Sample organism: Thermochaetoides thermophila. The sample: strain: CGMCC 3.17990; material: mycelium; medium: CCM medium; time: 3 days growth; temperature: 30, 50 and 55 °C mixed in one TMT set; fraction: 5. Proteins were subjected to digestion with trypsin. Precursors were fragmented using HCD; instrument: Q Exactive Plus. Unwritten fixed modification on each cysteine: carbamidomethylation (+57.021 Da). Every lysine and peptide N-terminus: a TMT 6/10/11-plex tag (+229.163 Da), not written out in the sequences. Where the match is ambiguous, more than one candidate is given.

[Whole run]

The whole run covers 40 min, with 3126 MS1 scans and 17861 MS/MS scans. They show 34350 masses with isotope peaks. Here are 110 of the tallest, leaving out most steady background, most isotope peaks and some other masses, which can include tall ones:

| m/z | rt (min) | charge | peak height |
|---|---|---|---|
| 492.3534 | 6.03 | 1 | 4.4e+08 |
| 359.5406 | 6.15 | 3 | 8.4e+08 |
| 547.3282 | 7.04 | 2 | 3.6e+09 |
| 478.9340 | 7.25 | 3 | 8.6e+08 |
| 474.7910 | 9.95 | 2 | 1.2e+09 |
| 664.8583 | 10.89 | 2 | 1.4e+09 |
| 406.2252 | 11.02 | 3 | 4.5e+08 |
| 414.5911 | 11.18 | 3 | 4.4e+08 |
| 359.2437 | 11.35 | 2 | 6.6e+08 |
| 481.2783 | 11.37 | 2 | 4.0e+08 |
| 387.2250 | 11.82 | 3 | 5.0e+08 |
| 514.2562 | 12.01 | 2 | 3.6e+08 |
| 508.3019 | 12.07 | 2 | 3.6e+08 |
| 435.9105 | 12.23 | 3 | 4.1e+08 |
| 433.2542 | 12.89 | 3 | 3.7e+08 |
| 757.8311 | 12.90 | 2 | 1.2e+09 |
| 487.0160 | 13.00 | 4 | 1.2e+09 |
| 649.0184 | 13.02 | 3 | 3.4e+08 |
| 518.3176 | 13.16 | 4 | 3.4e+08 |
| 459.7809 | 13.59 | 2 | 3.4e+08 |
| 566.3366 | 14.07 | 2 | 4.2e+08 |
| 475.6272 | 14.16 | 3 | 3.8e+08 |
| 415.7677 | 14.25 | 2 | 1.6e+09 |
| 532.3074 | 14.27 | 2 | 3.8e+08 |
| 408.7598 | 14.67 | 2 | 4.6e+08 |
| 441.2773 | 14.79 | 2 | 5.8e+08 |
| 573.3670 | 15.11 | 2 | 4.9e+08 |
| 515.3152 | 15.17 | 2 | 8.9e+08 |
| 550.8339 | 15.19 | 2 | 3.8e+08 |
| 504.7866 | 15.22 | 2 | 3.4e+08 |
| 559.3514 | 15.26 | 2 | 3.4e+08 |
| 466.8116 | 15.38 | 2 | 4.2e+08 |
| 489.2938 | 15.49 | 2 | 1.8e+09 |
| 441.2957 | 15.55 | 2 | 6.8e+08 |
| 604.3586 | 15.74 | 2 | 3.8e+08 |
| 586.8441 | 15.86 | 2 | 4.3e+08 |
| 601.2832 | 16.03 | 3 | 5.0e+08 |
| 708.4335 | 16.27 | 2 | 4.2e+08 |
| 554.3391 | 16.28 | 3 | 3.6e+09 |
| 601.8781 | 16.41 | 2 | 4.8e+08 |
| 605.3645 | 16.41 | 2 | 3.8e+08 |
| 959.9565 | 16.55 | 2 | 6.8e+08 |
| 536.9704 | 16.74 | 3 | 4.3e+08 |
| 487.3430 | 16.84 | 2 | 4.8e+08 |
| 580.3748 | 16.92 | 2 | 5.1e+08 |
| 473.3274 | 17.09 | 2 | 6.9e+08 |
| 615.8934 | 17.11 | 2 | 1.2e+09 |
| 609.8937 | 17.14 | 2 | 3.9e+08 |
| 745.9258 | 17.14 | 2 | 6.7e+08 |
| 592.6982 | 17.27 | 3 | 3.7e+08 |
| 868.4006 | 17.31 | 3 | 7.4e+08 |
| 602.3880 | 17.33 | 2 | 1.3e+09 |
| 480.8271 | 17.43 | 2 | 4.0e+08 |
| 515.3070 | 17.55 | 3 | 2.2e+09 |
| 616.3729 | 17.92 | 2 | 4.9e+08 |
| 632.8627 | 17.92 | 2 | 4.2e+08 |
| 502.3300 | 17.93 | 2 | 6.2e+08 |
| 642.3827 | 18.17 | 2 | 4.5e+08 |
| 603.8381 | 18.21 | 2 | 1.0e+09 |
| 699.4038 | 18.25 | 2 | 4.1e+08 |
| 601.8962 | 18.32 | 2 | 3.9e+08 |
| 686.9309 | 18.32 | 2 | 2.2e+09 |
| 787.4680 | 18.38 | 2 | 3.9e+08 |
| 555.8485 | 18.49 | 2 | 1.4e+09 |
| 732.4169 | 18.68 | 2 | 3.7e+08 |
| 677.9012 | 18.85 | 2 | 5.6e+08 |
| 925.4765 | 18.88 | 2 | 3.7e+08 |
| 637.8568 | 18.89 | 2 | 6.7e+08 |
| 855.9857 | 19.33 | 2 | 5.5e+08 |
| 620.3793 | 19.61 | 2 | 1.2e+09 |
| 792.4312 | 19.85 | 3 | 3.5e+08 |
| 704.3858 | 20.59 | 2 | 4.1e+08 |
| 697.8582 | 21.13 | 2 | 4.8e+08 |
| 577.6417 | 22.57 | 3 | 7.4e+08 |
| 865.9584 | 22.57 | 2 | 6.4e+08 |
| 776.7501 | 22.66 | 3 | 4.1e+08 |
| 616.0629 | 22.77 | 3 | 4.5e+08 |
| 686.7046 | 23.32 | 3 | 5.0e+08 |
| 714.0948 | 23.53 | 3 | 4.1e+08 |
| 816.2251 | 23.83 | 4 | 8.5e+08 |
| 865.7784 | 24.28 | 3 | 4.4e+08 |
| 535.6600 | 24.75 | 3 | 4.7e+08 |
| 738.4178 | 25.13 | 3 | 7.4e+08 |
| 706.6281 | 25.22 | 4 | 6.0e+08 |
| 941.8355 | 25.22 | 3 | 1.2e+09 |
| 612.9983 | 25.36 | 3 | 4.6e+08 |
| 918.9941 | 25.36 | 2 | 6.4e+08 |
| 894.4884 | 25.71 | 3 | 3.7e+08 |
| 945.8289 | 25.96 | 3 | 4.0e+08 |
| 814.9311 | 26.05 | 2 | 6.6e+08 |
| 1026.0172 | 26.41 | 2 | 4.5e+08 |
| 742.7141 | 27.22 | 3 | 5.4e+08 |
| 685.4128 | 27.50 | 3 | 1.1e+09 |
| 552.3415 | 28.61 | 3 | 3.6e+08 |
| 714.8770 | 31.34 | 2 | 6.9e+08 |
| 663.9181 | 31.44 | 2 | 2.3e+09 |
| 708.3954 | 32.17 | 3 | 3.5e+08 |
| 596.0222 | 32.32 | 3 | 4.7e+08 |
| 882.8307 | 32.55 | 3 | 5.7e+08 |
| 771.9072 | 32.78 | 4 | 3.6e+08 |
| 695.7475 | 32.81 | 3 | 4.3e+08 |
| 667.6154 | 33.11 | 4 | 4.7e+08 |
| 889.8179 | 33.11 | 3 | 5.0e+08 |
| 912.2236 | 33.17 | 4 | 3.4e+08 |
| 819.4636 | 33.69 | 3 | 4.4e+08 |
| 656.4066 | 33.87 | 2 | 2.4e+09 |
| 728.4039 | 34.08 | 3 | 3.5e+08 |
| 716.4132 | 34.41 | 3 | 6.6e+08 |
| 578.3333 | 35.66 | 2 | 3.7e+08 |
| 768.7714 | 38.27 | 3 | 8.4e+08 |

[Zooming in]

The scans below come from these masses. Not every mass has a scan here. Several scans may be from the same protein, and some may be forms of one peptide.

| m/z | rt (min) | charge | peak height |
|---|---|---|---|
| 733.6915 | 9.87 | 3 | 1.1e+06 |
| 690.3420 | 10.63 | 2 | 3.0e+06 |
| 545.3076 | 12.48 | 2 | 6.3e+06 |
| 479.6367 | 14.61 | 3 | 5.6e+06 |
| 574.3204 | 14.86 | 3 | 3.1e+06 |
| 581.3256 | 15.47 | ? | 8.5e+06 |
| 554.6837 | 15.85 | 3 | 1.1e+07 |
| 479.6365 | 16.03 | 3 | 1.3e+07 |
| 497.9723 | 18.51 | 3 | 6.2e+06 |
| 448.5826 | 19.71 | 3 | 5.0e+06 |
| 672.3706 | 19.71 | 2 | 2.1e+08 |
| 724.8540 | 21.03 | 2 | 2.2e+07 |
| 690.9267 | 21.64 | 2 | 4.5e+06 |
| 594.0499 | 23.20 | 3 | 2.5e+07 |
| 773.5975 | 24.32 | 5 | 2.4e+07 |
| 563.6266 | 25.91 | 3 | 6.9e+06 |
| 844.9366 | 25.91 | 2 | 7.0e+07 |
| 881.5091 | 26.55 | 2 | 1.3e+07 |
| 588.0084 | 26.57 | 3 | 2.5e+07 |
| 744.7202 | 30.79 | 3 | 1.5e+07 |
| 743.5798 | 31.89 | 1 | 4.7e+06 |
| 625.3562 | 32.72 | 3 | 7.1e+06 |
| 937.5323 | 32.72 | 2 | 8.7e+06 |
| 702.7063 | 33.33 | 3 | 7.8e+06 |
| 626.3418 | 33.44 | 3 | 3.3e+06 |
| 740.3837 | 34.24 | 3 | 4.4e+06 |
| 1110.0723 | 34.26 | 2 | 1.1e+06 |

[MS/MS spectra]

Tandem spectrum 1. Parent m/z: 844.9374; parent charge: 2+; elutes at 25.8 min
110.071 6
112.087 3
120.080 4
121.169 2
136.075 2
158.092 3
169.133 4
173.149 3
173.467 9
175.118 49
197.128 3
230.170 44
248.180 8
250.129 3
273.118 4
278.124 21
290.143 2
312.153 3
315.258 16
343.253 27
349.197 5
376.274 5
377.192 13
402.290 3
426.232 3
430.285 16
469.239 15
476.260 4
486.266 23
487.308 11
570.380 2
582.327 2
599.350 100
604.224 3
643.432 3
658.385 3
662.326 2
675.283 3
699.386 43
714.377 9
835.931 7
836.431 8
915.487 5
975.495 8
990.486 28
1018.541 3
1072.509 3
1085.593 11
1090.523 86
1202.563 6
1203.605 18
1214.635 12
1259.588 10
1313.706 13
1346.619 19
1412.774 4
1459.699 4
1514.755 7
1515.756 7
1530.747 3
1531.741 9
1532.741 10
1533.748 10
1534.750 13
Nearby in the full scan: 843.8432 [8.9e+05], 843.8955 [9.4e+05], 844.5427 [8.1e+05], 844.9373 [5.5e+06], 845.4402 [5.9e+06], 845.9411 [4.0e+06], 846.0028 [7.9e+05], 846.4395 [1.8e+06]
Marked peaks: 175.118 y1 +R, 290.143 y2 +D, 486.266 y4 +PV, 599.350 y5 +I, 714.377 y6 +D, 990.486 y8 +FE, 1202.563 y10 +PD, 1259.588 y11 +G, 1346.619 y12 +S, 343.253 b1 +L, 430.285 b2 +S, 487.308 b3 +G, 699.386 b5 +PD, 975.495 b7 +FE, 1090.523 b8 +D, 1203.605 b9 +I, 1514.755 b12 +PVD, 158.092 y1-17, 273.118 y2-17, 469.239 y4-17, 582.327 y5-17, 1072.509 b8-18, 315.258 a1, 402.290 a2, 835.931 prec-18^2, 169.133 int(PV-28), 197.128 int(PV), 312.153 int(PVD), 604.224 int(PDFED), 112.087 immonium R-17, 120.080 immonium F, 230.170 whole tag, 836.431 prec-18^2 isotope, 1515.756 b12 isotope
Leading candidate: LSGPDFEDIPVDR
Confidence: 99%

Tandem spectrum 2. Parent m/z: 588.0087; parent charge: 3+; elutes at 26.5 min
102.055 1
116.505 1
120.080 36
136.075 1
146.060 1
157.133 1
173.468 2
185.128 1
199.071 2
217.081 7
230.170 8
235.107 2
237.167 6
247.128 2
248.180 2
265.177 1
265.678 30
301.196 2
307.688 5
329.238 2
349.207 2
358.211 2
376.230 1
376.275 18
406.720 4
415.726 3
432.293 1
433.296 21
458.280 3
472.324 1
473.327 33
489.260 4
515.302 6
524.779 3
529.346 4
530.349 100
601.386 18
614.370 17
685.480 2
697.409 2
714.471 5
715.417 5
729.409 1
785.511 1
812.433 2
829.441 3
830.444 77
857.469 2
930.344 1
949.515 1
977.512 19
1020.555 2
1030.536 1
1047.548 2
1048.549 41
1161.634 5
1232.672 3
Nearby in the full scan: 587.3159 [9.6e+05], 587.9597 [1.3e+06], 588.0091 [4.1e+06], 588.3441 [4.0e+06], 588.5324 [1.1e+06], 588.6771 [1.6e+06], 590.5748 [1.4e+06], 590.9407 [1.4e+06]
Marked peaks: 376.275 y1 +K, 433.296 y2 +G, 530.349 y3 +P, 265.678 y3^2, 601.386 y4 +A, 301.196 y4^2, 714.471 y5 +L, 785.511 y6 +A, 329.238 b1 +V, 458.280 b2 +E, 515.302 b3 +G, 614.370 b4 +V, 715.417 b5 +T, 830.444 b6 +D, 977.512 b7 +F, 1048.549 b8 +A, 1161.634 b9 +L, 1232.672 b10 +A, 697.409 b5-18, 812.433 b6-18, 1030.536 b8-18, 949.515 a7, 1020.555 a8, 157.133 int(AL-28), 185.128 int(AL), 199.071 int(TD-18), 217.081 int(TD), 102.055 immonium E, 120.080 immonium F, 230.170 whole tag
Leading candidate: VEGVTDFALAPGK
Confidence: 99%

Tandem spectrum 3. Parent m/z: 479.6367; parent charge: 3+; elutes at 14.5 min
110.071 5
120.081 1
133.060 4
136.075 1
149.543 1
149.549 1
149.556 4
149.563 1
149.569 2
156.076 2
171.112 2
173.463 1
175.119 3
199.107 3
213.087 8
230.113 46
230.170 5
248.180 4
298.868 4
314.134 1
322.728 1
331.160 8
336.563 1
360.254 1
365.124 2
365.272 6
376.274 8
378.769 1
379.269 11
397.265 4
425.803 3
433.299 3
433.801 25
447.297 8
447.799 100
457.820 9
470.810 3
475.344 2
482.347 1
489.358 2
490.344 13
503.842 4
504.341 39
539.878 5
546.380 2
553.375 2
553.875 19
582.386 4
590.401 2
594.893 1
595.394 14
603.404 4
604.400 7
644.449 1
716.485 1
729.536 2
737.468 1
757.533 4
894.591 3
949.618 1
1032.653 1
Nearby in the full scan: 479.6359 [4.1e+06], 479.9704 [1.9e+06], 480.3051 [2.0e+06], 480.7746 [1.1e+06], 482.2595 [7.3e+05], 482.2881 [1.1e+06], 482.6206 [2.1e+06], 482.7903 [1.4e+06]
Marked peaks: 133.060 y1 +N, 230.113 y2 +P, 331.160 y3 +T, 644.449 b2 +KG, 322.728 b2^2, 757.533 b3 +I, 379.269 b3^2, 894.591 b4 +H, 447.799 b4^2, 504.341 b5^2 +I, 553.875 b6^2 +V, 604.400 b7^2 +T, 213.087 y2-17, 314.134 y3-17, 595.394 b7-18^2, 729.536 a3, 171.112 int(GI), 199.107 int(TP), 110.071 immonium H, 230.170 whole tag
Leading candidate: KGIHIVTPN
Confidence: 99%

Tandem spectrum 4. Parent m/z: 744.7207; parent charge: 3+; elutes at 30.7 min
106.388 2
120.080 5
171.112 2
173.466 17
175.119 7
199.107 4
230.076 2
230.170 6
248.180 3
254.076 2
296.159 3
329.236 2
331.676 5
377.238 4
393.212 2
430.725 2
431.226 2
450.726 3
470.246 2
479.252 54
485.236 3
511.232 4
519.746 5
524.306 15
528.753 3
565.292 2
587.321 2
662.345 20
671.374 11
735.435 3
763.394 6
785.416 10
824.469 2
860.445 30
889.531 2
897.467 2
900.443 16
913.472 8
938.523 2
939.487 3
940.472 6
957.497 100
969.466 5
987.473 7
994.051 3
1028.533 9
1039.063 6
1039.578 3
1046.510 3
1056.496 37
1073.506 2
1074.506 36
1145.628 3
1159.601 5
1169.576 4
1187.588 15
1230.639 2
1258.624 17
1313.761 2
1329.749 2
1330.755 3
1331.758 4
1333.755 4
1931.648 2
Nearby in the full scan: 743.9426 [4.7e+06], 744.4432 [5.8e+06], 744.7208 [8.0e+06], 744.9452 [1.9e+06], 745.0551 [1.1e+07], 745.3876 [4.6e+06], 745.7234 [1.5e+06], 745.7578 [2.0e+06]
Marked peaks: -
Leading candidate: no reliable match

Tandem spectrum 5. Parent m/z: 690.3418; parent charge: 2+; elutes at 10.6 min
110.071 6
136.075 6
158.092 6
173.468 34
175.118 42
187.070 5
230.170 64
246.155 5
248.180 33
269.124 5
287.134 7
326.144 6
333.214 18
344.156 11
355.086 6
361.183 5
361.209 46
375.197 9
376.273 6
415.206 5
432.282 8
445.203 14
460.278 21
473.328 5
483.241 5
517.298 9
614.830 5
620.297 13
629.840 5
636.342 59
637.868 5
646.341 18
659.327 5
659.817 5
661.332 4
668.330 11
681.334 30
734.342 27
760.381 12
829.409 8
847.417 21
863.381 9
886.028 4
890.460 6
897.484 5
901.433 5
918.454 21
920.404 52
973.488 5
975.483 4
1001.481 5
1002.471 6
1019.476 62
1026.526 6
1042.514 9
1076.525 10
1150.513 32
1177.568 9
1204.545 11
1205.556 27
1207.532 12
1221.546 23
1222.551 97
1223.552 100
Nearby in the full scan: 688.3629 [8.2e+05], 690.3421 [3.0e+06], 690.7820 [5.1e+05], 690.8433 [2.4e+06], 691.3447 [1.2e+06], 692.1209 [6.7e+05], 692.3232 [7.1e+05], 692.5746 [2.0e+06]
Marked peaks: 175.118 y1 +R, 361.183 y3 +GE, 620.297 y6 +SAT, 734.342 y7 +N, 863.381 y8 +E, 920.404 y9 +G, 1019.476 y10 +V, 361.209 b1 +M, 460.278 b2 +V, 517.298 b3 +G, 646.341 b4 +E, 760.381 b5 +N, 847.417 b6 +S, 918.454 b7 +A, 1076.525 b9 +TG, 1205.556 b10 +E, 158.092 y1-17, 287.134 y2-17, 344.156 y3-17, 445.203 y4-17, 829.409 b6-18, 901.433 b7-17, 1001.481 b8-18, 1002.471 b8-17, 333.214 a1, 432.282 a2, 890.460 a7, 1177.568 a10, 681.334 prec-18^2, 187.070 int(GE), 230.170 whole tag
Leading candidate: MVGENSATGER
Confidence: 99%

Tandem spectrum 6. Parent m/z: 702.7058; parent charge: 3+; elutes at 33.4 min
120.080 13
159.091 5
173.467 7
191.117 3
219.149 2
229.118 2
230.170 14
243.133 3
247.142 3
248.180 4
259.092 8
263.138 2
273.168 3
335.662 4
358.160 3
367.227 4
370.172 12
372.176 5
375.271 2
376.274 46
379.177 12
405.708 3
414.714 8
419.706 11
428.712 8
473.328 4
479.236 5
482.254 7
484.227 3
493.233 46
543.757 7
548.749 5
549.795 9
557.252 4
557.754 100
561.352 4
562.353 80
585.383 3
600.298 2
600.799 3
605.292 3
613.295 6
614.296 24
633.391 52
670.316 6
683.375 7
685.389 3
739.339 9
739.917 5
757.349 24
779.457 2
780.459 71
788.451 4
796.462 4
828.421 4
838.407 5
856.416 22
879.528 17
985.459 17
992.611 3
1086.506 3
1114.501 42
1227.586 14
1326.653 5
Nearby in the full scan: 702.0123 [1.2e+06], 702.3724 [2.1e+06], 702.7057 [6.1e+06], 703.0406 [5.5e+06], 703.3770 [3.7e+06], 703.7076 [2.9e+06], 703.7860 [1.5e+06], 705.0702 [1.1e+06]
Marked peaks: 376.274 y1 +K, 562.353 y2 +W, 633.391 y3 +A, 780.459 y4 +F, 879.528 y5 +V, 992.611 y6 +L, 367.227 b1 +H, 482.254 b2 +D, 613.295 b3 +M, 670.316 b4 +G, 335.662 b4^2, 757.349 b5 +S, 379.177 b5^2, 856.416 b6 +V, 428.712 b6^2, 985.459 b7 +E, 493.233 b7^2, 1114.501 b8 +E, 557.754 b8^2, 1227.586 b9 +L, 614.296 b9^2, 1326.653 b10 +V, 273.168 y2-17^2, 739.339 b5-18, 370.172 b5-18^2, 838.407 b6-18, 419.706 b6-18^2, 484.227 b7-18^2, 548.749 b8-18^2, 605.292 b9-18^2, 828.421 a6, 1086.506 a8, 219.149 int(VF-28), 229.118 int(VE), 243.133 int(EL), 247.142 int(VF), 259.092 int(EE), 358.160 int(VEE), 372.176 int(EEL), 120.080 immonium F, 159.091 immonium W, 230.170 whole tag
Leading candidate: HDMGSVEELVFAWK
Confidence: 99%

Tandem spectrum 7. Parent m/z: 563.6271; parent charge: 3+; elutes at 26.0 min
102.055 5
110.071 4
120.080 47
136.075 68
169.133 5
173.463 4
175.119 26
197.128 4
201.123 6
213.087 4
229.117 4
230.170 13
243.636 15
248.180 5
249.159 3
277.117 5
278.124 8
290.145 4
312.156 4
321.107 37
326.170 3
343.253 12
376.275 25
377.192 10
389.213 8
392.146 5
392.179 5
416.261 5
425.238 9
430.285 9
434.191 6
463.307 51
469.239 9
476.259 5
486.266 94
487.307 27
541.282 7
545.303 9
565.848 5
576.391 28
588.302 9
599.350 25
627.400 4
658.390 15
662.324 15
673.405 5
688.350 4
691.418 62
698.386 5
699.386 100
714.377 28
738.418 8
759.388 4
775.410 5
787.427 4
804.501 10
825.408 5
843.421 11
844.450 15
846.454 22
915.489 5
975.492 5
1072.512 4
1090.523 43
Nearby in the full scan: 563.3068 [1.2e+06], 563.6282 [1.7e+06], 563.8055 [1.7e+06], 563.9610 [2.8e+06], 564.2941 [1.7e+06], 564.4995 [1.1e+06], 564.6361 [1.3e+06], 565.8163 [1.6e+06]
Same neutral mass as scan 1, at another charge and at about the same time. Shared peaks include scan 1's b5, b7, b8, y1, y2, y4, y5 and y6.
Marked peaks: 175.119 y1 +R, 290.145 y2 +D, 389.213 y3 +V, 486.266 y4 +P, 243.636 y4^2, 599.350 y5 +I, 714.377 y6 +D, 843.421 y7 +E, 343.253 b1 +L, 430.285 b2 +S, 487.307 b3 +G, 699.386 b5 +PD, 846.454 b6 +F, 975.492 b7 +E, 1090.523 b8 +D, 469.239 y4-17, 825.408 y7-18, 1072.512 b8-18, 169.133 int(PV-28), 197.128 int(PV), 201.123 int(DI-28), 213.087 int(PD), 229.117 int(DI), 277.117 int(FE), 312.156 int(PVD), 326.170 int(DIP), 392.146 int(DFE), 425.238 int(DIPV), 102.055 immonium E, 120.080 immonium F, 230.170 whole tag
Leading candidate: LSGPDFEDIPVDR
Confidence: 99%

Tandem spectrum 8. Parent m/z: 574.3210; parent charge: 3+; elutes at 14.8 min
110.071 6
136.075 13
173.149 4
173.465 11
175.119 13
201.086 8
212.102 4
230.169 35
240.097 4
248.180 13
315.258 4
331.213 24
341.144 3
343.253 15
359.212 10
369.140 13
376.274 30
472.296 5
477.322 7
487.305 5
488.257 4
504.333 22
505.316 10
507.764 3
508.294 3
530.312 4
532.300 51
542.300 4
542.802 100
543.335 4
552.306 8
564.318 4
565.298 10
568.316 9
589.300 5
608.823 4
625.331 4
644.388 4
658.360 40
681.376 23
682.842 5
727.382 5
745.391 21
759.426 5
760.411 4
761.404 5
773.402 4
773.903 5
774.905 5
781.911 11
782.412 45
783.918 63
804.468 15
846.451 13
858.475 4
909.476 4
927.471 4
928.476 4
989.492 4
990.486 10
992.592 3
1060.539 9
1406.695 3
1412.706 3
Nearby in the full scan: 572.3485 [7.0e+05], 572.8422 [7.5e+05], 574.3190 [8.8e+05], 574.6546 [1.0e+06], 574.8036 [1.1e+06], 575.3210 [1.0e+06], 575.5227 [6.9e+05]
Marked peaks: 376.274 y1 +K, 505.316 y2 +E, 331.213 y3^2 +R, 532.300 y7^2, 625.331 y9^2 +AD, 359.212 b1 +E, 472.296 b2 +I, 543.335 b3 +A, 658.360 b4 +D, 745.391 b5 +S, 858.475 b6 +I, 1060.539 b8 +SD, 608.823 b9^2 +R, 487.305 y2-18, 644.388 y3-17, 846.451 y5-17, 727.382 b5-18, 568.316 prec-18^3, 230.169 whole tag
Leading candidate: EIADSISDREK
Confidence: 99%

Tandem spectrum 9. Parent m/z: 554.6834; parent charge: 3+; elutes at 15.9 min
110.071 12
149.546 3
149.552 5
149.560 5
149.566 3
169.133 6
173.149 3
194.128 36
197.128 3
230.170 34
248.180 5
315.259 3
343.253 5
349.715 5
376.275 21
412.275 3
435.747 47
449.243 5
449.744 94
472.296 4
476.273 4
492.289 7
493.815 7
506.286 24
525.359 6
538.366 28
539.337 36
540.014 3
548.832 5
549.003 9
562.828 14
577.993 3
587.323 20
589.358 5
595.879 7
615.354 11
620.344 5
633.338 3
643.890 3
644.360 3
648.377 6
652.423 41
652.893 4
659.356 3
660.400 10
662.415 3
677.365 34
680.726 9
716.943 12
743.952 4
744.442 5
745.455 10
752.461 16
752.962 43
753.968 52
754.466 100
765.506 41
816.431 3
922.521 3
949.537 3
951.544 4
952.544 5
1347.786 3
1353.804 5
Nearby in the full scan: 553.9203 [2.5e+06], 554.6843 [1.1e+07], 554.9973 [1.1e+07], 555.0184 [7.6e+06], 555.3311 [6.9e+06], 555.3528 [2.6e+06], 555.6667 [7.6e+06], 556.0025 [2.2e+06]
Marked peaks: 376.275 y1 +K, 538.366 y5^2, 595.879 y6^2 +D, 660.400 y7^2 +E, 343.253 b1 +L, 472.296 b2 +E, 587.323 b3 +D, 816.431 b5 +TQ, 643.890 b7^2 +IK, 315.259 a1, 230.170 whole tag
Leading candidate: LEDTQIKK
Confidence: 90%

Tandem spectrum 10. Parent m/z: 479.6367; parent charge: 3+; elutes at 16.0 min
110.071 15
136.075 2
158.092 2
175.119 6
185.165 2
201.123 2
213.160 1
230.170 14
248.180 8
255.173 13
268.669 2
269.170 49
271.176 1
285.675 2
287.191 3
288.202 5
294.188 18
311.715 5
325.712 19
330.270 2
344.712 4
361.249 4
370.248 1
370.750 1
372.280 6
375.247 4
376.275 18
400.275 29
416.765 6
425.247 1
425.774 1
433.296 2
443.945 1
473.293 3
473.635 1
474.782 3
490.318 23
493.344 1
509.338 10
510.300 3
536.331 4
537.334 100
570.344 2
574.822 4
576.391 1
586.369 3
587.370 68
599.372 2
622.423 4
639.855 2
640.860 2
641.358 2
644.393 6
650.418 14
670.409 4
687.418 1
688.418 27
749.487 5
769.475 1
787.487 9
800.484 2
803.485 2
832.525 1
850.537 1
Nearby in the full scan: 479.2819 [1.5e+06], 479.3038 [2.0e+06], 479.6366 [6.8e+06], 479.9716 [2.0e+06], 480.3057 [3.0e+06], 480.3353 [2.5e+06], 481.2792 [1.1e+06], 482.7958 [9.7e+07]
Marked peaks: 376.275 y1 +K, 490.318 y2 +N, 587.370 y3 +P, 294.188 y3^2, 688.418 y4 +T, 344.712 y4^2, 787.487 y5 +V, 287.191 b1 +G, 400.275 b2 +I, 537.334 b3 +H, 269.170 b3^2, 650.418 b4 +I, 325.712 b4^2, 749.487 b5 +V, 375.247 b5^2, 850.537 b6 +T, 425.774 b6^2, 473.293 y2-17, 570.344 y3-17, 285.675 y3-17^2, 670.409 y4-18, 769.475 y5-18, 832.525 b6-18, 416.765 b6-18^2, 372.280 a2, 509.338 a3, 622.423 a4, 473.635 prec-18^3, 185.165 int(IV-28), 201.123 int(VT), 213.160 int(IV), 110.071 immonium H, 230.170 whole tag
Leading candidate: GIHIVTPNK
Confidence: 99%

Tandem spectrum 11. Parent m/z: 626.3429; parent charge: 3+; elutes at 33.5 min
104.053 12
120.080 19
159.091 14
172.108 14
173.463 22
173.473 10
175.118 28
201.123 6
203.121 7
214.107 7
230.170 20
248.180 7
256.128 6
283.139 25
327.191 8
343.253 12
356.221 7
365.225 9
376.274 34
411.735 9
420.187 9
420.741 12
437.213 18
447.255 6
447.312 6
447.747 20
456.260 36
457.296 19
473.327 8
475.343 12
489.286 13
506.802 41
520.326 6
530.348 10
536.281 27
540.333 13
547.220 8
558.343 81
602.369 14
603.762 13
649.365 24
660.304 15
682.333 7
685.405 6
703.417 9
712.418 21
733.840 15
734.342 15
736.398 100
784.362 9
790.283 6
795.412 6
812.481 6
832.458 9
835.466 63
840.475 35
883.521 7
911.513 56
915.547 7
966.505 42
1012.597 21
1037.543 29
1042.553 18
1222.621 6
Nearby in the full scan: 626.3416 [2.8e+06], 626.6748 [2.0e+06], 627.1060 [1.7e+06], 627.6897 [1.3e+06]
Marked peaks: 175.118 y1 +R, 437.213 y3 +FD, 536.281 y4 +V, 649.365 y5 +L, 736.398 y6 +S, 835.466 y7 +V, 966.505 y8 +M, 1037.543 y9 +A, 1222.621 y11 +GQ, 343.253 b1 +I, 457.296 b2 +N, 558.343 b3 +T, 712.418 b5 +PG, 840.475 b6 +Q, 911.513 b7 +A, 1042.553 b8 +M, 420.187 y3-17, 540.333 b3-18, 530.348 a3, 812.481 a6, 883.521 a7, 201.123 int(SL), 256.128 int(TPG), 283.139 int(PGQ), 447.255 int(SLVF), 104.053 immonium M, 120.080 immonium F, 230.170 whole tag
Leading candidate: INTPGQAMVSLVFDR
Confidence: 99%

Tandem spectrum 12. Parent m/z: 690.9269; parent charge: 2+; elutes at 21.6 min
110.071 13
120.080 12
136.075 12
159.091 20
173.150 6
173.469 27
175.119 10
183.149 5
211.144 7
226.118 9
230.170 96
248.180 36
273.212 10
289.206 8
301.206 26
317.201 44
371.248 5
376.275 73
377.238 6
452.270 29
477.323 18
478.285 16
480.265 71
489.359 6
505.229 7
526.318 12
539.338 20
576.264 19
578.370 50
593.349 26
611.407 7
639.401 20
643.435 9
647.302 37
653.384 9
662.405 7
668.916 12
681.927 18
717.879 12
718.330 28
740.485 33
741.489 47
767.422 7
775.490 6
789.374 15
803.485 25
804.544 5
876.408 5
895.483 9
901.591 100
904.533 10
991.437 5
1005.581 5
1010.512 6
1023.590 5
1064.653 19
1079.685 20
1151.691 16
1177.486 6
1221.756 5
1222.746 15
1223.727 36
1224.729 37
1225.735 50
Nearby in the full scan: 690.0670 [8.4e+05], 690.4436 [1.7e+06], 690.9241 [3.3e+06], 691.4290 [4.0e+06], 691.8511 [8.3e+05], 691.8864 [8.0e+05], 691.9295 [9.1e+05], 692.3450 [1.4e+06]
Marked peaks: 376.275 y1 +K, 477.323 y2 +T, 578.370 y3 +T, 804.544 y5 +LI, 901.591 y6 +P, 1064.653 y7 +Y, 317.201 b1 +S, 480.265 b2 +Y, 803.485 b5 +PLI, 904.533 b6 +T, 1005.581 b7 +T, 289.206 a1, 452.270 a2, 775.490 a5, 681.927 prec-18^2, 136.075 immonium Y, 230.170 whole tag
Leading candidate: SYPLITTK
Confidence: 99%

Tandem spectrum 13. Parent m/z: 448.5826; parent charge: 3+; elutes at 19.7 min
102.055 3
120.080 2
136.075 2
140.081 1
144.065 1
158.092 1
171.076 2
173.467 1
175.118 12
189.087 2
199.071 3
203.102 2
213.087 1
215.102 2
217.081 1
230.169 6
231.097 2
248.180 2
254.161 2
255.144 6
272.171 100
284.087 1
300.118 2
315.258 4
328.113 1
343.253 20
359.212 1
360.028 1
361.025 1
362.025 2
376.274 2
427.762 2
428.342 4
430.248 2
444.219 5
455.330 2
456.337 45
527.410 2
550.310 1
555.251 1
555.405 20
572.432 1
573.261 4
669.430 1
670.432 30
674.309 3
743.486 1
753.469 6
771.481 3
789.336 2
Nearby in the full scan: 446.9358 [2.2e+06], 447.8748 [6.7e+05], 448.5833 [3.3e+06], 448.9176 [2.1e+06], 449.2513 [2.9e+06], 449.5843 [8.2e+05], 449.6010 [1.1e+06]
Marked peaks: 175.118 y1 +R, 272.171 y2 +P, 444.219 y4 +GD, 573.261 y5 +E, 674.309 y6 +T, 789.336 y7 +D, 343.253 b1 +L, 456.337 b2 +L, 555.405 b3 +V, 670.432 b4 +D, 771.481 b5 +T, 158.092 y1-17, 254.161 y2-18, 255.144 y2-17, 555.251 y5-18, 753.469 b5-18, 315.258 a1, 428.342 a2, 527.410 a3, 743.486 a5, 189.087 int(DT-28), 199.071 int(DT-18), 203.102 int(TE-28), 213.087 int(DP), 215.102 int(VD), 217.081 int(DT), 231.097 int(TE), 102.055 immonium E, 230.169 whole tag
Leading candidate: LLVDTEGDPR
Confidence: 99%

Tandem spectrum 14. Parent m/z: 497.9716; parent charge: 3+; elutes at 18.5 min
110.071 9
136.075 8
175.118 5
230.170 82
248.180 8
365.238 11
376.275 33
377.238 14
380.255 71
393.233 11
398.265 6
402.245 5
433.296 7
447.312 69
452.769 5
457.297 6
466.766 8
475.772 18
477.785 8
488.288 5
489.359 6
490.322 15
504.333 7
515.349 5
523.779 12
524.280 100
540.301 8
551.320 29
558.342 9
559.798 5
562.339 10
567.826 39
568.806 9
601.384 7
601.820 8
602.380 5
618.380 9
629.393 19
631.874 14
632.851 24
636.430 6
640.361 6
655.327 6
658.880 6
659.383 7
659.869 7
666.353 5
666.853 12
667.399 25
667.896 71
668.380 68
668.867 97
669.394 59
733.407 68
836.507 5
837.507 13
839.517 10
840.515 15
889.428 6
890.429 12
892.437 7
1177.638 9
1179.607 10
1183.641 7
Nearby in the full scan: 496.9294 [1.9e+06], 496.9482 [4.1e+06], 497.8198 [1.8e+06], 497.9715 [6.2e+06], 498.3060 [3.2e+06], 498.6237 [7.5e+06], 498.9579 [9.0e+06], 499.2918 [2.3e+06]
Marked peaks: 376.275 y1 +K, 380.255 y4^2 +INR, 558.342 y7^2 +IQD, 377.238 b1 +F, 490.322 b2 +I, 618.380 b3 +Q, 733.407 b4 +D, 515.349 y2-17, 629.393 y3-17, 230.170 whole tag
Leading candidate: FIQDINRK
Confidence: 98%

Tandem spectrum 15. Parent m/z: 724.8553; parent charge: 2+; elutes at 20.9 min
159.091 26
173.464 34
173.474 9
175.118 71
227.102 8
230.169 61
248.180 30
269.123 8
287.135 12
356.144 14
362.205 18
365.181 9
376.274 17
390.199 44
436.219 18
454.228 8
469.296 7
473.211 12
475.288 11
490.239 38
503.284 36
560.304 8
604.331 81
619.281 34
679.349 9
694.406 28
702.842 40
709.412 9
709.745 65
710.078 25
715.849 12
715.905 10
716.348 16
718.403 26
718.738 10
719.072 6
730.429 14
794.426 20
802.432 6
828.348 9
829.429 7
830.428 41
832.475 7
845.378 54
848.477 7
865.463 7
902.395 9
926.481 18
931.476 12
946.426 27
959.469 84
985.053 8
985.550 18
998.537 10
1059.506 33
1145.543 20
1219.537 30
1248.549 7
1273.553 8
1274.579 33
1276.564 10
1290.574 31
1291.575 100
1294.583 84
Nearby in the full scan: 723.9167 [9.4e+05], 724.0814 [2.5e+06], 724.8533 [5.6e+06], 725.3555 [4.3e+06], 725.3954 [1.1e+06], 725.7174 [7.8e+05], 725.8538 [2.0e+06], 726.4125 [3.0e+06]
Marked peaks: 175.118 y1 +R, 490.239 y3 +WE, 619.281 y4 +E, 845.378 y6 +PE, 946.426 y7 +T, 1059.506 y8 +L, 390.199 b1 +C, 503.284 b2 +L, 604.331 b3 +T, 830.428 b5 +PE, 959.469 b6 +E, 1145.543 b7 +W, 1274.579 b8 +E, 287.135 y2-17, 473.211 y3-17, 828.348 y6-17, 362.205 a1, 475.288 a2, 802.432 a5, 931.476 a6, 715.849 prec-18^2, 227.102 int(PE), 356.144 int(PEE), 159.091 immonium W, 230.169 whole tag, 716.348 prec-18^2 isotope
Leading candidate: CLTPEEWER
Confidence: 99%

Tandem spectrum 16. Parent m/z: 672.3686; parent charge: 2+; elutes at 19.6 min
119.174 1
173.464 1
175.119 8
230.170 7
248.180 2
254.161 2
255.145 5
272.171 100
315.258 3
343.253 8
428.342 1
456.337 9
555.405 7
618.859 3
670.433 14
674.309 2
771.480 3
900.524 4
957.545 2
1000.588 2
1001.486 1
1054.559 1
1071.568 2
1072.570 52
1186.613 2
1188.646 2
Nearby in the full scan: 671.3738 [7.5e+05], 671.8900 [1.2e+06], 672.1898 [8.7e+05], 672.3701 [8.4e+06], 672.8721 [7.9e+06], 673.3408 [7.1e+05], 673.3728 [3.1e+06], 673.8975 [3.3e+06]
The same neutral mass as scan 13, in a different charge state and at about the same time. Recurring here: scan 13's b1, b2, b3, b4, b5, y1, y2 and y6.
Marked peaks: 175.119 y1 +R, 272.171 y2 +P, 674.309 y6, 1001.486 y9 +LVD, 343.253 b1 +L, 456.337 b2 +L, 555.405 b3 +V, 670.433 b4 +D, 771.480 b5 +T, 900.524 b6 +E, 957.545 b7 +G, 1072.570 b8 +D, 254.161 y2-18, 255.145 y2-17, 1054.559 b8-18, 315.258 a1, 428.342 a2, 230.170 whole tag
Leading candidate: LLVDTEGDPR
Confidence: 99%

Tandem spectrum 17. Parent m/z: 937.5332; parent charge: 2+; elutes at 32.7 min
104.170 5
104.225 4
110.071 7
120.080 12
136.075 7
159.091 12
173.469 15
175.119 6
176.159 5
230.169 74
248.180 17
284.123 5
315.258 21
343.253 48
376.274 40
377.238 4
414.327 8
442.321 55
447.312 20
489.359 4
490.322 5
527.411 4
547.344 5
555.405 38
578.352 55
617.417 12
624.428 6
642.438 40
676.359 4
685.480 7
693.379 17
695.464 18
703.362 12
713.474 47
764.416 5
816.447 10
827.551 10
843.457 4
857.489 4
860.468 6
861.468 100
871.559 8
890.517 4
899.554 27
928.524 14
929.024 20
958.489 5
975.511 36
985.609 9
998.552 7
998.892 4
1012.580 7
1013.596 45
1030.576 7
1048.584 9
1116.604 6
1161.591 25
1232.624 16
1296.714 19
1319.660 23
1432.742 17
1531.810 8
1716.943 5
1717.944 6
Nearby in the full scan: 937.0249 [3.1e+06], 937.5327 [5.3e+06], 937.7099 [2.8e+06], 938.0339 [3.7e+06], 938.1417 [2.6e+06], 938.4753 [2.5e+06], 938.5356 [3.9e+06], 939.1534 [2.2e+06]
Marked peaks: 376.274 y1 +K, 447.312 y2 +A, 578.352 y3 +M, 693.379 y4 +D, 764.416 y5 +A, 861.468 y6 +P, 975.511 y7 +N, 1161.591 y8 +W, 1232.624 y9 +A, 1319.660 y10 +S, 1432.742 y11 +L, 1531.810 y12 +V, 343.253 b1 +L, 442.321 b2 +V, 555.405 b3 +L, 642.438 b4 +S, 713.474 b5 +A, 899.554 b6 +W, 1013.596 b7 +N, 1296.714 b10 +PAD, 676.359 y4-17, 843.457 y6-18, 958.489 y7-17, 624.428 b4-18, 695.464 b5-18, 315.258 a1, 414.327 a2, 527.411 a3, 685.480 a5, 871.559 a6, 928.524 prec-18^2, 929.024 prec-17^2, 284.123 int(PAD), 159.091 immonium W, 230.169 whole tag
Leading candidate: LVLSAWNPADMAK
Confidence: 99%

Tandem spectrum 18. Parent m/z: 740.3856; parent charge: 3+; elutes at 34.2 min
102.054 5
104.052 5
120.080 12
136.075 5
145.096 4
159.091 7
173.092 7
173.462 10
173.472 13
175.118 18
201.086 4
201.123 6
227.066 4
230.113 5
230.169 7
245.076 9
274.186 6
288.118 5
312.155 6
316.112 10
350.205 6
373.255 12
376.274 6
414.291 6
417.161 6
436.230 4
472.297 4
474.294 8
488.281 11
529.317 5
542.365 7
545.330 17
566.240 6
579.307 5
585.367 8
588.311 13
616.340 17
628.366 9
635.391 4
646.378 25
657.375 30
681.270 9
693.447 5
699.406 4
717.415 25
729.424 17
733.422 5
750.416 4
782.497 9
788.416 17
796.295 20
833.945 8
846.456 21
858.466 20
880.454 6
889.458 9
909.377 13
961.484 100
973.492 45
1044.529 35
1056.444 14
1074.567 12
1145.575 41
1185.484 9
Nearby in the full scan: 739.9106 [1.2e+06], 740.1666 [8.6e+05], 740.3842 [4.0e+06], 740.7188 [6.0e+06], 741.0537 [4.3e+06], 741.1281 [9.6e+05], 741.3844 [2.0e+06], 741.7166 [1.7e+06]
Marked peaks: 175.118 y1 +R, 274.186 y2 +V, 373.255 y3 +V, 488.281 y4 +D, 616.340 y5 +Q, 729.424 y6 +L, 858.466 y7 +E, 973.492 y8 +D, 1044.529 y9 +A, 1145.575 y10 +T, 474.294 b2 +ML, 545.330 b3 +A, 646.378 b4 +T, 717.415 b5 +A, 846.456 b6 +E, 961.484 b7 +D, 1074.567 b8 +I, 628.366 b4-18, 699.406 b5-18, 145.096 int(AT-28), 173.092 int(AT), 201.086 int(AE), 227.066 int(ED-18), 245.076 int(ED), 288.118 int(TAD), 316.112 int(AED), 417.161 int(TAED), 102.054 immonium E, 104.052 immonium M, 230.169 whole tag
Leading candidate: MLATAEDITADELQDVVR
Confidence: 99%

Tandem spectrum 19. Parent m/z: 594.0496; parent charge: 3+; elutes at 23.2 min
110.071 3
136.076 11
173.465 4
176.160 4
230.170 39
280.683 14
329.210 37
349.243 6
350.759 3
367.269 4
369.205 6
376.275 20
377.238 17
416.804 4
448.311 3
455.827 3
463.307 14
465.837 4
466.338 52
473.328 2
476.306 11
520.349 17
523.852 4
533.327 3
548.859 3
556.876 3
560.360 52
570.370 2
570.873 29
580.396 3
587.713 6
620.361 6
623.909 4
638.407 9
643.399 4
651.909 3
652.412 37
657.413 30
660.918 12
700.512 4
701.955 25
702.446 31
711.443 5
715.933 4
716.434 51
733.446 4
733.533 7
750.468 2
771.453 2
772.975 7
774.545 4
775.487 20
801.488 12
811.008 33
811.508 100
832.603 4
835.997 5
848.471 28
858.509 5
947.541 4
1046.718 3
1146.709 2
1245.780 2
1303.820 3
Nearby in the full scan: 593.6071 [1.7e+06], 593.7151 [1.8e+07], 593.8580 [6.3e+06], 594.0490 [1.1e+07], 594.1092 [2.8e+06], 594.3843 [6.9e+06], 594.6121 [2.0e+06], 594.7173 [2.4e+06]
Marked peaks: 376.275 y1 +K, 733.533 y2 +K, 367.269 y2^2, 832.603 y3 +V, 416.804 y3^2, 466.338 y4^2 +V, 523.852 y5^2 +D, 580.396 y6^2 +I, 623.909 y7^2 +S, 701.955 y9^2 +VG, 377.238 b1 +F, 476.306 b2 +V, 533.327 b3 +G, 620.361 b4 +S, 733.446 b5 +I, 848.471 b6 +D, 947.541 b7 +V, 349.243 a1, 448.311 a2, 587.713 prec-18^3, 230.170 whole tag
Leading candidate: FVGSIDVVKK isolated at M+1
Confidence: 99%

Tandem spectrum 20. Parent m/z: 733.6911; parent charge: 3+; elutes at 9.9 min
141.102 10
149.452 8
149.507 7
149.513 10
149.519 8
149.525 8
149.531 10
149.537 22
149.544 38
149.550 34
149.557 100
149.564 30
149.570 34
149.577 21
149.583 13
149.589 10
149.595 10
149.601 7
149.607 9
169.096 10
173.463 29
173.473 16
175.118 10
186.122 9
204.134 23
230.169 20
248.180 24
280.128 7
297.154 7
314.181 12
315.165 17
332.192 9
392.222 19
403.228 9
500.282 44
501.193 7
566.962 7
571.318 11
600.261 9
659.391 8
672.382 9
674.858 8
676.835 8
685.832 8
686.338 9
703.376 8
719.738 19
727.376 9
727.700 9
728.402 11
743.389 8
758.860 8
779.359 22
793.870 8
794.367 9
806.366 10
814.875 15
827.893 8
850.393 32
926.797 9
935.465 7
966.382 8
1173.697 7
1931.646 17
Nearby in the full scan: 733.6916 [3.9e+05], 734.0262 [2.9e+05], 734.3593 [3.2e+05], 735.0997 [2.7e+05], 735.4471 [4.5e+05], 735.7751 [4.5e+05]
Marked peaks: -
Leading candidate: unidentified

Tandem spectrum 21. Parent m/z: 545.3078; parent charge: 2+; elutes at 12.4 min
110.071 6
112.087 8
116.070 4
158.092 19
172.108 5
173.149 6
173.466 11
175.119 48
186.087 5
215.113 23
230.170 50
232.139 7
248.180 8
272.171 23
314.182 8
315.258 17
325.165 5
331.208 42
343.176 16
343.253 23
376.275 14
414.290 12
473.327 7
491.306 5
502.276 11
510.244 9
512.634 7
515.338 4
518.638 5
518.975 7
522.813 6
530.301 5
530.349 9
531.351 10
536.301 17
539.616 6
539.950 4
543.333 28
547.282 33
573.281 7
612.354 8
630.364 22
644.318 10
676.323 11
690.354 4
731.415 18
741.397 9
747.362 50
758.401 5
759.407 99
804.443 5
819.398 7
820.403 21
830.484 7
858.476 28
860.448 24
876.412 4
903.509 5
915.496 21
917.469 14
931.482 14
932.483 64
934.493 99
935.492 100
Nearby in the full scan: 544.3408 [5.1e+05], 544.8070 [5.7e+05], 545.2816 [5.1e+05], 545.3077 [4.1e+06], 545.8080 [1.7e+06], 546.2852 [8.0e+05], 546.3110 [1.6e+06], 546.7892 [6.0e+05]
Marked peaks: 175.119 y1 +R, 232.139 y2 +G, 331.208 y3 +V, 547.282 y5 +SE, 676.323 y6 +E, 747.362 y7 +A, 343.253 b1 +L, 414.290 b2 +A, 543.333 b3 +E, 630.364 b4 +S, 759.407 b5 +E, 858.476 b6 +V, 915.496 b7 +G, 158.092 y1-17, 215.113 y2-17, 314.182 y3-17, 612.354 b4-18, 741.397 b5-18, 315.258 a1, 515.338 a3, 731.415 a5, 830.484 a6, 536.301 prec-18^2, 112.087 immonium R-17, 230.170 whole tag
Leading candidate: LAESEVGR
Confidence: 99%

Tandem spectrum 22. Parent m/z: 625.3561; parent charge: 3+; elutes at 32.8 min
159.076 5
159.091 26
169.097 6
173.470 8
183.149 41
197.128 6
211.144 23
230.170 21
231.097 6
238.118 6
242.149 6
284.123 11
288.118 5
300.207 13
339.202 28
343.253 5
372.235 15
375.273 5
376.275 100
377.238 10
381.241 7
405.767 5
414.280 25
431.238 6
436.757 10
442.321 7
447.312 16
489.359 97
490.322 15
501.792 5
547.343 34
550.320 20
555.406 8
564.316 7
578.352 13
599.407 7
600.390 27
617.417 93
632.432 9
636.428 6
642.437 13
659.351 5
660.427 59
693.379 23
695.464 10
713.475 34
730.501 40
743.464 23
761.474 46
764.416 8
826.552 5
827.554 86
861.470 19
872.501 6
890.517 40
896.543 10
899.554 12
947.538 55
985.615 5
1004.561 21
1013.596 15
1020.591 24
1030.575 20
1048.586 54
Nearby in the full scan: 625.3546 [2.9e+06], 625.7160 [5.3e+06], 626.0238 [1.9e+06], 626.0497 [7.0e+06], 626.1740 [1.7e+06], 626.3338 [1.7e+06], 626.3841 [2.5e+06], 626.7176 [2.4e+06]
The same neutral mass as scan 17, at another charge and at about the same time. The peaks in common include that scan's b6, b7, y1, y2, y3, y4, y5 and y6.
Marked peaks: 376.275 y1 +K, 447.312 y2 +A, 578.352 y3 +M, 693.379 y4 +D, 764.416 y5 +A, 861.470 y6 +P, 431.238 y6^2, 343.253 b1 +L, 442.321 b2 +V, 555.406 b3 +L, 642.437 b4 +S, 713.475 b5 +A, 899.554 b6 +W, 1013.596 b7 +N, 695.464 b5-18, 284.123 int(PAD), 159.091 immonium W, 230.170 whole tag
Leading candidate: LVLSAWNPADMAK
Confidence: 99%

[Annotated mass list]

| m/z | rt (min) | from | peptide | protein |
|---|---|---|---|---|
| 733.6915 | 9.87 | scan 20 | no label | - |
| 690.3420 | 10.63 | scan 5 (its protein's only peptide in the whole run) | MVGENSATGER | Kinesin-like protein (G0SH24) (rests on one peptide) |
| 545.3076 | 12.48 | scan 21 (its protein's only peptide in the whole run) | LAESEVGR | Uncharacterized protein (G0S052) (rests on one peptide) |
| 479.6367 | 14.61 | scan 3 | KGIHIVTPN | Homoserine dehydrogenase (G0S8X8) |
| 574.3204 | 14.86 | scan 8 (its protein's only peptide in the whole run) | EIADSISDREK | RHO1 GDP-GTP exchange protein 1-like protein (G0RZY6) (rests on one peptide) |
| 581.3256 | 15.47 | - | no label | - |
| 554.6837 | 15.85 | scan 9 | LEDTQIKK | Eukaryotic translation initiation factor 2A (G0S2J1) |
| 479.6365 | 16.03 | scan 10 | GIHIVTPNK | Homoserine dehydrogenase (G0S8X8) |
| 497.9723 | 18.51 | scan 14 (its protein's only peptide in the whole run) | FIQDINRK | Putative acetoacetyl-CoA protein (G0S843) (rests on one peptide) |
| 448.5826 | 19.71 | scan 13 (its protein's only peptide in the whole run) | LLVDTEGDPR | Uncharacterized protein (G0RYT1) (rests on one peptide) |
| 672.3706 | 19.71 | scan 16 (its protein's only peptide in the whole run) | LLVDTEGDPR | Uncharacterized protein (G0RYT1) (rests on one peptide) |
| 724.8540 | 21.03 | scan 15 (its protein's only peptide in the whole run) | CLTPEEWER | BolA domain-containing protein (G0S2E5) (rests on one peptide) |
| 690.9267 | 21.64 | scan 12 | SYPLITTK | 116 kDa u5 small nuclear ribonucleoprotein component-like protein (G0SBV2) |
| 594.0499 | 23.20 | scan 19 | FVGSIDVVKK isolated at M+1 | Homoserine dehydrogenase (G0S8X8) |
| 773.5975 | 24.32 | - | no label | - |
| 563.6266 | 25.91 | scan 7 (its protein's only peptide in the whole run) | LSGPDFEDIPVDR | Ubiquitin-like protein (G0SCW7) (rests on one peptide) |
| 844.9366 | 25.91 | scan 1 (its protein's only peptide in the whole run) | LSGPDFEDIPVDR | Ubiquitin-like protein (G0SCW7) (rests on one peptide) |
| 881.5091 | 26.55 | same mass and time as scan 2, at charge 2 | VEGVTDFALAPGK | Eukaryotic translation initiation factor 2A (G0S2J1) |
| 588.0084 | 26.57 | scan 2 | VEGVTDFALAPGK | Eukaryotic translation initiation factor 2A (G0S2J1) |
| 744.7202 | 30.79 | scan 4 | no label | - |
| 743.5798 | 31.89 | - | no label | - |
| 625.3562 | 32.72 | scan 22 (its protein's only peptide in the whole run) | LVLSAWNPADMAK | Thymidylate synthase (G0S337) (rests on one peptide) |
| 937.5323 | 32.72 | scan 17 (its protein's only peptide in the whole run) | LVLSAWNPADMAK | Thymidylate synthase (G0S337) (rests on one peptide) |
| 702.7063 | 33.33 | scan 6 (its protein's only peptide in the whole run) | HDMGSVEELVFAWK | Putative ribosomal protein (G0SHG0) (rests on one peptide) |
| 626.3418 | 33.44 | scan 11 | INTPGQAMVSLVFDR | 116 kDa u5 small nuclear ribonucleoprotein component-like protein (G0SBV2) |
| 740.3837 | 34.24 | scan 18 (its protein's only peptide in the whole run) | MLATAEDITADELQDVVR | Enoyl-CoA hydratase domain-containing protein 3, mitochondrial (G0SC26) (rests on one peptide) |
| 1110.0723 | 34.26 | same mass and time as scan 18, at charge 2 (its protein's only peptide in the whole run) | MLATAEDITADELQDVVR | Enoyl-CoA hydratase domain-containing protein 3, mitochondrial (G0SC26) (rests on one peptide) |

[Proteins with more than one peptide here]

- Scans 2 and 9: 2 peptides of Eukaryotic translation initiation factor 2A (CTHT_0017410, G0S2J1, Chaetomium thermophilum). These scans cover residues 171-183 and 649-656 of its 677 residues.
- Scans 3, 10 and 19: 3 peptides of Homoserine dehydrogenase (CTHT_0043810, G0S8X8, Chaetomium thermophilum). These scans cover residues 111-120 and 292-301 of its 366 residues.
- Scans 11 and 12: 2 peptides of 116 kDa u5 small nuclear ribonucleoprotein component-like protein (CTHT_0054900, G0SBV2, Chaetomium thermophilum). These scans cover residues 659-666 and 905-919 of its 986 residues.